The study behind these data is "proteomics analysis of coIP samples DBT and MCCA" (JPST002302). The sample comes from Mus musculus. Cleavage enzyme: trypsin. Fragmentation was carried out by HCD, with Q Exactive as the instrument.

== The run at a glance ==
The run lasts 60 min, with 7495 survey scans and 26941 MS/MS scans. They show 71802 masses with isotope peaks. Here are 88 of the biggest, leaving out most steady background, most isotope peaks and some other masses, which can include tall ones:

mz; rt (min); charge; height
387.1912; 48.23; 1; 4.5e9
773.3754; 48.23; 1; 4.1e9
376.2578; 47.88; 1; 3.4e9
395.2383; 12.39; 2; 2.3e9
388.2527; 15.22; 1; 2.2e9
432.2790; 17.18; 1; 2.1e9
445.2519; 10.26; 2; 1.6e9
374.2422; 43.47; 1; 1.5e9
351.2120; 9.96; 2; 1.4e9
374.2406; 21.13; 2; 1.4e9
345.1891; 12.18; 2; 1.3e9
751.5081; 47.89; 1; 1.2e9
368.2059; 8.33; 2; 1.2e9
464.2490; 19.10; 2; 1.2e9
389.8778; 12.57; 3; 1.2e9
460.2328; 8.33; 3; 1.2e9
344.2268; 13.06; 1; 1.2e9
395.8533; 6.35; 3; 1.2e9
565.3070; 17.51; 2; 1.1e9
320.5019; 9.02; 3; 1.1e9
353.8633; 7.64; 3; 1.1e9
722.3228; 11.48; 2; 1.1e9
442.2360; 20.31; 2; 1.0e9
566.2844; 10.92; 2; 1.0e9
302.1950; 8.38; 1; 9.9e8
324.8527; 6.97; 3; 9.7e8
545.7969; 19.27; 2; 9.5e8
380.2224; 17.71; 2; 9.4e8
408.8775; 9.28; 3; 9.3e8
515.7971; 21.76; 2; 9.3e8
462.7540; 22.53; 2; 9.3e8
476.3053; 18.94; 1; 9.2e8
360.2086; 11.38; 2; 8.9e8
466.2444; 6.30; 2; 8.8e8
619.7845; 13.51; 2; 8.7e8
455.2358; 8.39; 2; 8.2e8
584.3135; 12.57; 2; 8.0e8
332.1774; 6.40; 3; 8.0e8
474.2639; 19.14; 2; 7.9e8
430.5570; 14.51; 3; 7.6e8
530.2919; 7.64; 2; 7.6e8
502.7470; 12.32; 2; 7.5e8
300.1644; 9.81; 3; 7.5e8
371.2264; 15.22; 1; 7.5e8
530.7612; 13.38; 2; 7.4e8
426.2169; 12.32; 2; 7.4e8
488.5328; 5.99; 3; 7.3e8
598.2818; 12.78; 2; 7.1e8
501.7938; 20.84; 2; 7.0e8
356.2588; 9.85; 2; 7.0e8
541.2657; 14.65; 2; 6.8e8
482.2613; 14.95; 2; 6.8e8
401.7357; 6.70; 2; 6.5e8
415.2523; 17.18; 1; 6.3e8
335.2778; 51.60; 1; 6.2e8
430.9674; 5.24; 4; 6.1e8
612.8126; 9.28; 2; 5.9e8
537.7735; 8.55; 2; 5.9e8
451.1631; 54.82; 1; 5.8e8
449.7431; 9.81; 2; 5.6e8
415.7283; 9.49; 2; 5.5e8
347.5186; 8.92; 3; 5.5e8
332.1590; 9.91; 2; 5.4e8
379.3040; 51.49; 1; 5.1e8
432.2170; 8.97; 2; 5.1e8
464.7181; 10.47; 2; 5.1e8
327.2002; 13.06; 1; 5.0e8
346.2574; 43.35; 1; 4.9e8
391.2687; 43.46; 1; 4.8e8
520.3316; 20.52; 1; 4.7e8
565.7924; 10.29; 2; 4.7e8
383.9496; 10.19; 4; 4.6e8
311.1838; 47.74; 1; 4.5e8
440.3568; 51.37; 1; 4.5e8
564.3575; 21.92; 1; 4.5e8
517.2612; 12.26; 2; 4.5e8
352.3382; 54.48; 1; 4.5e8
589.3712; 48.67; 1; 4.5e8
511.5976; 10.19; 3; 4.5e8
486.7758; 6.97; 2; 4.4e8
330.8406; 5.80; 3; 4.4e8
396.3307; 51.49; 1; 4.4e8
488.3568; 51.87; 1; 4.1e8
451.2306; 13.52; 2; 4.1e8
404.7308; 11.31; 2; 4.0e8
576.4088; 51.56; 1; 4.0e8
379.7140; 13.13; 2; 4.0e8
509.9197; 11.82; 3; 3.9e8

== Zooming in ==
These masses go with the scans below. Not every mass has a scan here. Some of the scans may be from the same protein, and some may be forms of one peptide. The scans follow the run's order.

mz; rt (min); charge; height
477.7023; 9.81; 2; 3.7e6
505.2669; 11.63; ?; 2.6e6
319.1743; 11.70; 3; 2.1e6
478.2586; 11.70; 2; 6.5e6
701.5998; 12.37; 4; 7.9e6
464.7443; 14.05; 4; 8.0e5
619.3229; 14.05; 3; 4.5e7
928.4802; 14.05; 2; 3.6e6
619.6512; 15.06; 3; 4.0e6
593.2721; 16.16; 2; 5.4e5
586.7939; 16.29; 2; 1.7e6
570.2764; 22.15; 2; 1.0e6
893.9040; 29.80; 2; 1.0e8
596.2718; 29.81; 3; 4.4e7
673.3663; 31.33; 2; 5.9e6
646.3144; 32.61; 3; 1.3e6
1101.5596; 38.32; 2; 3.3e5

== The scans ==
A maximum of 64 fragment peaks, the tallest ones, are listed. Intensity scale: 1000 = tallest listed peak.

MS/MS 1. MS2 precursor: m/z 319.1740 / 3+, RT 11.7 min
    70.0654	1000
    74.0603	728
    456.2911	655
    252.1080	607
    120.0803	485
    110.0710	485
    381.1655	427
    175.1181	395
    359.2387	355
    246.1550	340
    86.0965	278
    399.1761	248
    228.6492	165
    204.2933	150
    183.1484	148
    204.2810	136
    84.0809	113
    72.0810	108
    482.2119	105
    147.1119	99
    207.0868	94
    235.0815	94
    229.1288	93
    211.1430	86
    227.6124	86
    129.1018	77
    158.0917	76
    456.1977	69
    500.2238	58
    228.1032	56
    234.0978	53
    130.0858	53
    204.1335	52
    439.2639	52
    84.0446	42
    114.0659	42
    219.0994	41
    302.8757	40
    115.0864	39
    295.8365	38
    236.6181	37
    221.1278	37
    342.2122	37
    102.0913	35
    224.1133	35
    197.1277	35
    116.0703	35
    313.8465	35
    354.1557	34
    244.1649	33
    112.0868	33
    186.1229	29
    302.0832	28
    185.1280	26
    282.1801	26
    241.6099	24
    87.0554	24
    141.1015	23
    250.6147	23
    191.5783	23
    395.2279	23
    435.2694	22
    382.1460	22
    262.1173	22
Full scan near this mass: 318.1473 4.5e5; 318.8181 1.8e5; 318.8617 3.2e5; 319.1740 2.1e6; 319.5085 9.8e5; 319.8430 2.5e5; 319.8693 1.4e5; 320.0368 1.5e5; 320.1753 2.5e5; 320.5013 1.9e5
Suggested sequence: HNFTPLAR
Match confidence: almost certain
Source protein: 3-ketoacyl-CoA thiolase, mitochondrial (Acaa2, Q8BWT1)
Peak annotations: 70.0654 imm P, 74.0603 imm T, 86.0965 imm L/I, 87.0554 imm N, 110.0710 imm H, 112.0868 imm R-NH3, 120.0803 imm F, 158.0917 y1-NH3, 175.1181 y1, 183.1484 internal PL-CO, 185.1280 internal LA, 191.5783 b3-NH3²⁺, 211.1430 internal PL, 224.1133 a2, 228.6492 y4²⁺, 229.1288 y2-NH3, 234.0978 b2-H2O, 235.0815 b2-NH3, 241.6099 b4-H2O²⁺, 246.1550 y2, 250.6147 b4²⁺, 252.1080 b2, 262.1173 internal NF, 282.1801 internal PLA, 342.2122 y3-NH3, 359.2387 y3, 381.1655 b3-H2O, 382.1460 b3-NH3, 399.1761 b3, 439.2639 y4-NH3, 456.2911 y4, 482.2119 b4-H2O, 500.2238 b4

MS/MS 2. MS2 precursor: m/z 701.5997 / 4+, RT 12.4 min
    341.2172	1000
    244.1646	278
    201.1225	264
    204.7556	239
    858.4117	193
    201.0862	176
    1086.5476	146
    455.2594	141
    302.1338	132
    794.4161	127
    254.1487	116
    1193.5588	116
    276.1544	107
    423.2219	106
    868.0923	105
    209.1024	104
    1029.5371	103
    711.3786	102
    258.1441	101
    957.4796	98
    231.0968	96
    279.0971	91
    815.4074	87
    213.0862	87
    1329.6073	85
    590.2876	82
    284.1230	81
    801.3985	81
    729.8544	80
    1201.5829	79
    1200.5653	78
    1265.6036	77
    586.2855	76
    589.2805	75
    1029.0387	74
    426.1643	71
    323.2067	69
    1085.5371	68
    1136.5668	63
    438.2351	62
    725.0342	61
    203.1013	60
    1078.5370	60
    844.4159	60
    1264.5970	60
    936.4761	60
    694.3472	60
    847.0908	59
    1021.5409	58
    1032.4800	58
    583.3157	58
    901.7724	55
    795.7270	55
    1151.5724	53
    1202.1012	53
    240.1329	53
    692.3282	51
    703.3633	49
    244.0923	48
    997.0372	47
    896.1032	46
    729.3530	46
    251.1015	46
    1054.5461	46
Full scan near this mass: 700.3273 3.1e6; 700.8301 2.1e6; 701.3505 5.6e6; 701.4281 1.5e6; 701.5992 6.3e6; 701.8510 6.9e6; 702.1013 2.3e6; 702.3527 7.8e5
Suggested sequence: VTAETEN[+0.9840]GKTVTIKEDQVM[+15.9949]QQNPPK via the M+1 peak
Match confidence: highly likely
Source protein: Myosin-6 (Myh6, Q02566)
Peak annotations: 201.0862 internal AE, 201.1225 b2, 203.1013 internal ET-CO, 213.0862 internal ET-H2O, 231.0968 internal ET, 240.1329 internal KE-H2O, 244.0923 internal DQ, 244.1646 y2, 254.1487 b3-H2O, 258.1441 internal KE, 284.1230 internal TAE-H2O, 302.1338 internal TAE, 323.2067 y3-H2O, 341.2172 y3, 438.2351 y4-NH3, 455.2594 y4, 583.3157 y5, 694.3472 y6-NH3, 711.3786 y6, 729.3530 y12²⁺, 729.8544 y12²⁺ isotope, 794.4161 y7-CH4SO, 801.3985 y21³⁺, 844.4159 y22³⁺, 858.4117 y7, 868.0923 y23³⁺, 901.7724 y24³⁺, 936.4761 y16²⁺, 957.4796 y8, 997.0372 y18-CH4SO²⁺, 1021.5409 y9-CH4SO, 1029.0387 y18²⁺, 1029.5371 y18²⁺ isotope, 1032.4800 b10, 1054.5461 y19-CH4SO²⁺, 1085.5371 y9, 1086.5476 y19²⁺, 1136.5668 y10-CH4SO, 1200.5653 y10, 1201.5829 y21²⁺, 1265.6036 y11-CH4SO, 1329.6073 y11

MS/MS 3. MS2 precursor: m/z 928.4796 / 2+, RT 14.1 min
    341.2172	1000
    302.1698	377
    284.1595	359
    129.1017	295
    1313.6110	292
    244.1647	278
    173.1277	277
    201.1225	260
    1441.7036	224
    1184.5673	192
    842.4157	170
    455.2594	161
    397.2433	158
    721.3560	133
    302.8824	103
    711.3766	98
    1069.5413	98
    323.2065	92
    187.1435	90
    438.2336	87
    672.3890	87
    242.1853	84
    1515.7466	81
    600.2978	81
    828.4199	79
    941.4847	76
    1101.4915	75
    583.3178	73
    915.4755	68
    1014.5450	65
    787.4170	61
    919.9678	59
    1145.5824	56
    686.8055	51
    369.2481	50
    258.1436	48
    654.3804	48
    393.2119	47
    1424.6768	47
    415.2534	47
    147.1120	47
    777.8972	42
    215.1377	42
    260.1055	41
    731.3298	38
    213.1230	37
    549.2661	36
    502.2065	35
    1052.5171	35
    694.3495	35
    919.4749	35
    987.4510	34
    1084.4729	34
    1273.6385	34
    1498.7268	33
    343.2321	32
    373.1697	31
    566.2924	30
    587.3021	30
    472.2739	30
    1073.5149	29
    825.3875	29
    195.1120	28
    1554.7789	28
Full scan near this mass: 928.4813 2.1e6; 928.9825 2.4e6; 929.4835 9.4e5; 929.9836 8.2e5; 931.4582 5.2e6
Suggested sequence: TVTIKEDQVMQQNPPK
Match confidence: almost certain
Source protein: Myosin-6 (Myh6, Q02566)
Peak annotations: 129.1017 y1-H2O, 147.1120 y1, 173.1277 a2, 187.1435 internal TI-CO, 195.1120 internal PP, 201.1225 b2, 215.1377 internal TI, 242.1853 internal IK, 244.1647 y2, 258.1436 internal KE, 260.1055 internal MQ, 284.1595 b3-H2O, 302.1698 b3, 323.2065 y3-H2O, 341.2172 y3, 343.2321 internal TIK, 373.1697 internal KED, 397.2433 b4-H2O, 415.2534 b4, 438.2336 y4-NH3, 455.2594 y4, 472.2739 internal TIKE, 502.2065 internal MQQN, 566.2924 y5-NH3, 583.3178 y5, 654.3804 b6-H2O, 672.3890 b6, 694.3495 y6-NH3, 711.3766 y6, 721.3560 y12²⁺, 777.8972 y13²⁺, 787.4170 b7, 825.3875 y7-NH3, 828.4199 y14²⁺, 842.4157 y7, 915.4755 b8, 919.4749 prec-H2O²⁺, 919.9678 prec-NH3²⁺, 941.4847 y8, 1014.5450 b9, 1052.5171 y9-NH3, 1069.5413 y9, 1145.5824 b10, 1184.5673 y10, 1273.6385 b11, 1313.6110 y11, 1424.6768 y12-NH3, 1441.7036 y12, 1498.7268 b13-NH3, 1515.7466 b13, 1554.7789 y13

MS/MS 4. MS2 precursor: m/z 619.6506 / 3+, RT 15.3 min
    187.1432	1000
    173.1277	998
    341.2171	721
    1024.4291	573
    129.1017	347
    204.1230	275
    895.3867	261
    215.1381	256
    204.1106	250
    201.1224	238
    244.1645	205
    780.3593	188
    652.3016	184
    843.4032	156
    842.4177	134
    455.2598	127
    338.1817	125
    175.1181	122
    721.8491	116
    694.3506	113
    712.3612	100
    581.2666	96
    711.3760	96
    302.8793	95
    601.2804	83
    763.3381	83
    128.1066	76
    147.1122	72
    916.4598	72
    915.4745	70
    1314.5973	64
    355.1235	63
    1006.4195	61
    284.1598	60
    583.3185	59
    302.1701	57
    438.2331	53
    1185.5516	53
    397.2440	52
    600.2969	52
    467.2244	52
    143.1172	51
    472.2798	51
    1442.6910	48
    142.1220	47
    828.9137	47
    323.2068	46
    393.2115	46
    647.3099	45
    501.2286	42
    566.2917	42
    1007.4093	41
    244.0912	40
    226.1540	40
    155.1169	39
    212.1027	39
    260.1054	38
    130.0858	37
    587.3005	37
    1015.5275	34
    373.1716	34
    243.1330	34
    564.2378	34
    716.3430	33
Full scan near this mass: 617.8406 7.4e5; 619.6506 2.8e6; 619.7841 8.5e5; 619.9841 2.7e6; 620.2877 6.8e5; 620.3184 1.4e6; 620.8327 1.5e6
Against scan 3, the neutral mass is about 0.99 Da heavier. Shared peaks include scan 3's b3, y1, y2, y3, y4, y5, y6 and y7. Shifted by that mass: scan 3's b8 to 916.4598, b9 to 1015.5275, y10 to 1185.5516, y11 to 1314.5973, y12 to 1442.6910.
Suggested sequence: TVTIKEDQ[+0.9840]VMQQNPPK
Match confidence: highly likely
Source protein: Myosin-6 (Myh6, Q02566)
Peak annotations: 129.1017 y1-H2O, 130.0858 y1-NH3, 147.1122 y1, 173.1277 a2, 201.1224 b2, 226.1540 y2-H2O, 244.1645 y2, 284.1598 b3-H2O, 302.1701 b3, 323.2068 y3-H2O, 341.2171 y3, 373.1716 internal KED, 397.2440 b4-H2O, 438.2331 y4-NH3, 455.2598 y4, 566.2917 y5-NH3, 583.3185 y5, 694.3506 y6-NH3, 711.3760 y6, 721.8491 y12²⁺, 828.9137 y14²⁺, 842.4177 y7, 916.4598 b8, 1015.5275 b9, 1185.5516 y10, 1314.5973 y11, 1442.6910 y12

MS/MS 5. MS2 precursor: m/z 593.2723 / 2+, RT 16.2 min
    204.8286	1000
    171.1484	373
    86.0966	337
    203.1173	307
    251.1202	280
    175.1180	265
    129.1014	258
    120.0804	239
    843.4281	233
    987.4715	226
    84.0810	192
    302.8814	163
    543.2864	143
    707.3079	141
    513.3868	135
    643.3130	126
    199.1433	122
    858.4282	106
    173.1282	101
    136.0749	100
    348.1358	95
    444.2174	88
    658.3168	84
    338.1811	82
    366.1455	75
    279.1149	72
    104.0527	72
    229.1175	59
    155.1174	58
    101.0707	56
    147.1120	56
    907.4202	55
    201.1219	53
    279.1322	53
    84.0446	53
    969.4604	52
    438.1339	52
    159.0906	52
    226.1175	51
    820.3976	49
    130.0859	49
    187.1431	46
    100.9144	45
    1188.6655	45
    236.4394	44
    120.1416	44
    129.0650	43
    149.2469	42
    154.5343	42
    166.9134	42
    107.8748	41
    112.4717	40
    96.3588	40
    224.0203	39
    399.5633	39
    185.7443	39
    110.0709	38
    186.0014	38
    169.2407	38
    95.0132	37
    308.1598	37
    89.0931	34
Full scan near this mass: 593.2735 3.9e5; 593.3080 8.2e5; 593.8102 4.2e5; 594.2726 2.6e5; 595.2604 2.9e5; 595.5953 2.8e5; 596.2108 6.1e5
Suggested sequence: FMSIAEQM[+15.9949]GR
Match confidence: highly likely
Source protein: 5-oxoprolinase (Oplah, Q8K010)
Peak annotations: 84.0446 imm E-H2O, 86.0966 imm L/I, 101.0707 imm Q, 104.0527 imm M, 120.0804 imm F, 175.1180 y1, 251.1202 a2, 279.1149 b2, 348.1358 b3-H2O, 366.1455 b3, 643.3130 y6-CH4SO, 707.3079 y6, 820.3976 y7, 843.4281 y8-CH4SO, 907.4202 y8
Likely also present: VVESLDVGPDR [z=2] - 199.1433 b2, 444.2174 y4, 543.2864 y5, 858.4282 y8, 987.4715 y9

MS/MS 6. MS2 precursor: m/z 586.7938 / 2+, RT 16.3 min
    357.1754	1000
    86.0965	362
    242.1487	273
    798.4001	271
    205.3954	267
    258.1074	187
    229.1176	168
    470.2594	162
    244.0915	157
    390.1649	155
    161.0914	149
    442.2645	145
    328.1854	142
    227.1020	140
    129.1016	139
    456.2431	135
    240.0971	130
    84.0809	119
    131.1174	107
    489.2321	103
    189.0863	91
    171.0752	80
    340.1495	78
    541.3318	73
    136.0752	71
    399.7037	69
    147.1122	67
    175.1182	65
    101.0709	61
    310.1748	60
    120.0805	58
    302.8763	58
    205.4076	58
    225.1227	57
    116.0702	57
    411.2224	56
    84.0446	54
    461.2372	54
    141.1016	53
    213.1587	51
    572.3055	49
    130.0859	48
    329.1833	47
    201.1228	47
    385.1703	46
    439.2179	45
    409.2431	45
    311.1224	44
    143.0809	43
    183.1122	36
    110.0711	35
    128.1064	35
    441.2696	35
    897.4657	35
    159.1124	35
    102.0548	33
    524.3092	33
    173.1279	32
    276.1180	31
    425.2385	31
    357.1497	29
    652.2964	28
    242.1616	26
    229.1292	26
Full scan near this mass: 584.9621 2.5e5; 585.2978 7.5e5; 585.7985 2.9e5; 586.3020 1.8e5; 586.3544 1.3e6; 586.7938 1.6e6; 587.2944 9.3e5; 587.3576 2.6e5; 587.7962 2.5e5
Suggested sequence: TSSVPEYVYK
Match confidence: almost certain
Source protein: Plakophilin-2 (Pkp2, Q9CQ73)
Peak annotations: 84.0446 imm E-H2O, 84.0809 imm K-NH3, 102.0548 imm E, 129.1016 y1-H2O, 130.0859 y1-NH3, 136.0752 imm Y, 147.1122 y1, 161.0914 a2, 171.0752 b2-H2O, 189.0863 b2, 258.1074 b3-H2O, 276.1180 b3, 310.1748 y2, 357.1754 b4-H2O, 390.1649 internal PEY, 399.7037 y6²⁺, 409.2431 y3, 489.2321 internal VPEY, 572.3055 y4, 652.2964 internal PEYVY, 798.4001 y6, 897.4657 y7

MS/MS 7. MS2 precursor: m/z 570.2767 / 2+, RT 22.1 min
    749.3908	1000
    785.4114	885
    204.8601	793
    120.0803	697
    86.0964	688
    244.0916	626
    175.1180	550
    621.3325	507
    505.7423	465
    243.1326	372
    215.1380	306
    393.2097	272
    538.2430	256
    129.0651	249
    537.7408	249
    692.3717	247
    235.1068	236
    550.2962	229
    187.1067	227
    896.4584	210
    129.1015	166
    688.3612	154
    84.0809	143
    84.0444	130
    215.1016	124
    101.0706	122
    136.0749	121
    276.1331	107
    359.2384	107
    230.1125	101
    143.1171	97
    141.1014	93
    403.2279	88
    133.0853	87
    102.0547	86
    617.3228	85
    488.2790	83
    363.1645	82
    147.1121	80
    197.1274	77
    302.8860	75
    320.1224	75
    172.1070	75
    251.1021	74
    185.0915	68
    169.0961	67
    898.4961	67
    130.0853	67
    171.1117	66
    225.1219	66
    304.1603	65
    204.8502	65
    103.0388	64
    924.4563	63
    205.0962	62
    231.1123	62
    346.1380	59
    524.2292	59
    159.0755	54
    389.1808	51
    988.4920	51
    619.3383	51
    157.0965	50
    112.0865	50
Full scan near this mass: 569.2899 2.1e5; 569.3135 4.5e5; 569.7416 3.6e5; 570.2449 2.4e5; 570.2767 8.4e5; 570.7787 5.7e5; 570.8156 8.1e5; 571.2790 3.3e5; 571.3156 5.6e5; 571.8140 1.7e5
Suggested sequence: AGDFGAAFVER
Match confidence: almost certain
Source protein: 5-oxoprolinase (Oplah, Q8K010)
Peak annotations: 84.0444 imm E-H2O, 101.0706 a2, 102.0547 imm E, 112.0865 imm R-NH3, 120.0803 imm F, 129.0651 b2, 175.1180 y1, 244.0916 b3, 276.1331 internal FGA, 304.1603 y2, 320.1224 internal GDF, 403.2279 y3, 550.2962 y4, 621.3325 y5, 692.3717 y6, 749.3908 y7, 896.4584 y8

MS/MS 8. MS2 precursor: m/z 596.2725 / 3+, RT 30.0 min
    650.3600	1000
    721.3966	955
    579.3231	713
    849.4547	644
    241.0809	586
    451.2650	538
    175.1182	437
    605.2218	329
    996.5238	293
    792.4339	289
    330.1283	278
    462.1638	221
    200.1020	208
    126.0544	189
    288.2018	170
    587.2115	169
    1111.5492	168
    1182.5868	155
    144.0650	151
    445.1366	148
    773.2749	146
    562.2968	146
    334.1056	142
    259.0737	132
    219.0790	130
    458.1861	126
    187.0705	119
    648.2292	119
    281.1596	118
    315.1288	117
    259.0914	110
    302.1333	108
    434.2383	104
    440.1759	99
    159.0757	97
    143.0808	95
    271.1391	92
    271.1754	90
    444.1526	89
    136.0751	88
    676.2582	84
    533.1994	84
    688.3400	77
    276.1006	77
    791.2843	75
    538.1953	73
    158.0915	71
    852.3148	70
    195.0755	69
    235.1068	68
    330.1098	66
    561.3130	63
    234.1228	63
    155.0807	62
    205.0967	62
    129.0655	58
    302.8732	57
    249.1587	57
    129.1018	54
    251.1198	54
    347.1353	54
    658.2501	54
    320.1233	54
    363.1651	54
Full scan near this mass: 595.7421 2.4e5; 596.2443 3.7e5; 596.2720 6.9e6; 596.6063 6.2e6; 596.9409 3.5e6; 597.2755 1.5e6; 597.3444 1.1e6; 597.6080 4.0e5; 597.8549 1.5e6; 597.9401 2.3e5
Suggested sequence: [+42.0106]-TDAQM[+15.9949]ADFGAAAQYLR
Match confidence: almost certain
Source protein: Myosin-6 (Myh6, Q02566)
Peak annotations: 129.0655 internal GA, 136.0751 imm Y, 143.0808 internal AA, 144.0650 b1, 158.0915 y1-NH3, 159.0757 internal DA-CO, 175.1182 y1, 187.0705 internal DA, 200.1020 internal AQ, 205.0967 internal FG, 219.0790 internal M[+15.9949]A, 241.0809 b2-H2O, 259.0914 b2, 271.1391 internal AAQ, 271.1754 y2-NH3, 276.1006 internal QM[+15.9949], 288.2018 y2, 302.1333 a3, 315.1288 internal DAQ, 320.1233 internal DFG, 330.1283 b3, 334.1056 internal M[+15.9949]AD, 347.1353 internal AQM[+15.9949], 363.1651 internal AQY, 434.2383 y3-NH3, 440.1759 b4-H2O, 451.2650 y3, 458.1861 b4, 462.1638 internal DAQM[+15.9949], 561.3130 y4-H2O, 562.2968 y4-NH3, 579.3231 y4, 587.2115 b5-H2O, 605.2218 b5, 650.3600 y5, 658.2501 b6-H2O, 676.2582 b6, 721.3966 y6, 773.2749 b7-H2O, 791.2843 b7, 792.4339 y7, 849.4547 y8, 996.5238 y9, 1111.5492 y10, 1182.5868 y11

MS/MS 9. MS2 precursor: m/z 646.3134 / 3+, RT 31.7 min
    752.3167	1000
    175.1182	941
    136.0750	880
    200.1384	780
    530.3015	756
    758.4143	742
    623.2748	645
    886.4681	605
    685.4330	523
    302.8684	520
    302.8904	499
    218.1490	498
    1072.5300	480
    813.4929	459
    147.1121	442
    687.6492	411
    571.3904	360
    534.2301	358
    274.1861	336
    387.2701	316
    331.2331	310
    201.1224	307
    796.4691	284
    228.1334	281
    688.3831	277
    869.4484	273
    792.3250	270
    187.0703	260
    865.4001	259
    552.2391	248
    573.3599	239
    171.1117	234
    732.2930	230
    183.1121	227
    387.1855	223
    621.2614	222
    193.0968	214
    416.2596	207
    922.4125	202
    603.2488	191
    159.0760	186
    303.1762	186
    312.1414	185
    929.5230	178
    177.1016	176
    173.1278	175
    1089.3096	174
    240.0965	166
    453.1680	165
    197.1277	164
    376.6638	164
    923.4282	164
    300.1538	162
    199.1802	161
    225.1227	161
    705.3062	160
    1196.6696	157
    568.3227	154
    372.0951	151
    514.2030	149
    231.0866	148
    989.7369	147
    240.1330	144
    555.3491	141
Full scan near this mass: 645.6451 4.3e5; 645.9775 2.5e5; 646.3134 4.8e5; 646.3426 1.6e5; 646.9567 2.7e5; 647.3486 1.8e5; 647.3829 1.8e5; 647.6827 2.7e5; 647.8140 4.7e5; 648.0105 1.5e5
Suggested sequence: [+27.9949]-HADTVAELGEQIDNLQR
Match confidence: more likely than not
Other possibilities: HADT[+27.9949]VAELGEQIDNLQR (less likely)
Source protein: a variant or close relative of Myosin-6 (Myh6, Q02566), if the peptide is right
Peak annotations, taking the likeliest candidate: 175.1182 y1, 300.1538 internal VAE, 303.1762 y2, 312.1414 b6²⁺, 376.6638 b7²⁺, 387.1855 internal ADTV, 416.2596 y3, 453.1680 b4, 530.3015 y4, 534.2301 b5-H2O, 552.2391 b5, 623.2748 b6, 752.3167 b7, 758.4143 y6, 865.4001 b8, 869.4484 y7-NH3, 886.4681 y7, 922.4125 b9, 1072.5300 y9

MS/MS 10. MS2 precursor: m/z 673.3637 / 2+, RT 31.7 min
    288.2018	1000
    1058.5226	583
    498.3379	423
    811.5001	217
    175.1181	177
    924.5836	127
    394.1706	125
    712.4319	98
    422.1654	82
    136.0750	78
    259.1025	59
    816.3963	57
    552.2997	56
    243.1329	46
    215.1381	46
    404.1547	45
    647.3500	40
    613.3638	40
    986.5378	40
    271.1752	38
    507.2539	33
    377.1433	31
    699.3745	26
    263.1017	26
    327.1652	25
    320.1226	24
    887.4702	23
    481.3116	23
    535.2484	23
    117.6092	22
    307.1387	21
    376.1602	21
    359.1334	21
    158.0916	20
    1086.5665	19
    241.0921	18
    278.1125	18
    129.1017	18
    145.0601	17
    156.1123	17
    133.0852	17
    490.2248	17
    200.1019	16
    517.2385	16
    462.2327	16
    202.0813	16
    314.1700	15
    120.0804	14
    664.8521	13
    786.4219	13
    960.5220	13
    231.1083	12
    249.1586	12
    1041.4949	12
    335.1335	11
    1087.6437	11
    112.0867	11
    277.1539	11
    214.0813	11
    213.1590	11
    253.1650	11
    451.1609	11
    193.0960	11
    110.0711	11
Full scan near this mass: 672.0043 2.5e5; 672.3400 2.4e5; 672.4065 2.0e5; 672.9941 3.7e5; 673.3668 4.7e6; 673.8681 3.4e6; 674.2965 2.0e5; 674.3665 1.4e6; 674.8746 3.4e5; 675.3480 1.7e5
Suggested sequence: LEAQTRPFDIR
Match confidence: almost certain
Source protein: Myosin-6 (Myh6, Q02566)
Peak annotations: 112.0867 imm R-NH3, 120.0804 imm F, 158.0916 y1-NH3, 175.1181 y1, 200.1019 internal AQ, 215.1381 a2, 243.1329 b2, 263.1017 internal FD, 271.1752 y2-NH3, 288.2018 y2, 314.1700 b3, 552.2997 y9²⁺, 647.3500 y5, 664.8521 prec-NH3²⁺, 699.3745 b6, 786.4219 y6-NH3, 887.4702 y7-NH3, 1041.4949 b9-NH3, 1058.5226 b9, 1086.5665 y9-NH3

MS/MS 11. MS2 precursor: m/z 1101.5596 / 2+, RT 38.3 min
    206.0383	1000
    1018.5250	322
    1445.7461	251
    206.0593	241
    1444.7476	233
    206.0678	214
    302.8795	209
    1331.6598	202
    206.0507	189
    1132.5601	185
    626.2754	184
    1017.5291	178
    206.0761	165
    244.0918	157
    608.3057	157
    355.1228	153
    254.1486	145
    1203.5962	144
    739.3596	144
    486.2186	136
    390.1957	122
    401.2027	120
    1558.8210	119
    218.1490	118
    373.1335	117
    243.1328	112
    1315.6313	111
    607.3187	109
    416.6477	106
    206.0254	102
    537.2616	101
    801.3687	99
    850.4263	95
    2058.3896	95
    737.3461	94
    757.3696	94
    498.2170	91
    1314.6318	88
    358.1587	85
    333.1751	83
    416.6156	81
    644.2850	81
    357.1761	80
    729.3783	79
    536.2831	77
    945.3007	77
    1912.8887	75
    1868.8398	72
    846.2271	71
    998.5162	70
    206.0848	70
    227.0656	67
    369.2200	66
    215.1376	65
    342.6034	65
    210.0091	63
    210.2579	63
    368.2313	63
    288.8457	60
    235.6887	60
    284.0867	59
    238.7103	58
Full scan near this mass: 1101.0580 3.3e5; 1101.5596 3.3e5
Suggested sequence: GTLEDQIISANPLLEAFGN[+0.9840]AK
Match confidence: almost certain
Source protein: Myosin-4 (Myh4, Q5SX39) (or a close relative)
Peak annotations: 218.1490 y2, 244.0918 internal GN[+0.9840]A, 254.1486 b3-H2O, 333.1751 y3, 355.1228 internal EDQ-H2O, 357.1761 internal DQI, 358.1587 internal LED, 373.1335 internal EDQ, 390.1957 y4, 401.2027 b4, 486.2186 internal LEDQ, 498.2170 b5-H2O, 537.2616 y5, 608.3057 y6, 626.2754 b6-H2O, 644.2850 b6, 729.3783 a7, 737.3461 y7, 739.3596 b7-H2O, 757.3696 b7, 850.4263 y8, 1315.6313 y13-NH3, 1445.7461 y14, 1558.8210 y15

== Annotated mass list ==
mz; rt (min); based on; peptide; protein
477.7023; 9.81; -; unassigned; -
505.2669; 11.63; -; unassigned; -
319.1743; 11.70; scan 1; HNFTPLAR; Acaa2
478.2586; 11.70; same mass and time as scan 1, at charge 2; HNFTPLAR; Acaa2
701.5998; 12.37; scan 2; VTAETEN[+0.9840]GKTVTIKEDQVM[+15.9949]QQNPPK via the M+1 peak; Myh6
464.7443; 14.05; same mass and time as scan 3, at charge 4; TVTIKEDQVMQQNPPK; Myh6
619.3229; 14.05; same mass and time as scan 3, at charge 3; TVTIKEDQVMQQNPPK; Myh6
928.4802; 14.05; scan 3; TVTIKEDQVMQQNPPK; Myh6
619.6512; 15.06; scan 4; TVTIKEDQ[+0.9840]VMQQNPPK; Myh6
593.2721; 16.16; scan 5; FMSIAEQM[+15.9949]GR; Oplah
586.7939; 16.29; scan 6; TSSVPEYVYK; Pkp2
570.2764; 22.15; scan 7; AGDFGAAFVER; Oplah
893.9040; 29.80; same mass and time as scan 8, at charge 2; [+42.0106]-TDAQM[+15.9949]ADFGAAAQYLR; Myh6
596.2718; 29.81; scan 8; [+42.0106]-TDAQM[+15.9949]ADFGAAAQYLR; Myh6
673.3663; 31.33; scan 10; LEAQTRPFDIR; Myh6
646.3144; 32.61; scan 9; [+27.9949]-HADTVAELGEQIDNLQR (uncertain); a variant or close relative of Myh6, if the peptide is right
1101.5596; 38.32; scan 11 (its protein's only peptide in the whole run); GTLEDQIISANPLLEAFGN[+0.9840]AK; Myh4 (or a close relative) (rests on one peptide)

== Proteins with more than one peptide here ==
- Scans 2, 3, 4, 8 and 10: 4 peptides of Myosin-6 (Myh6, Q02566). These scans cover residues 2-17, 24-34 and 59-83 of its 1938 residues. Scan 9 may belong here too.
- Scans 5 and 7: 2 peptides of 5-oxoprolinase (Oplah, Q8K010). These scans cover residues 605-615 and 745-754 of its 1288 residues.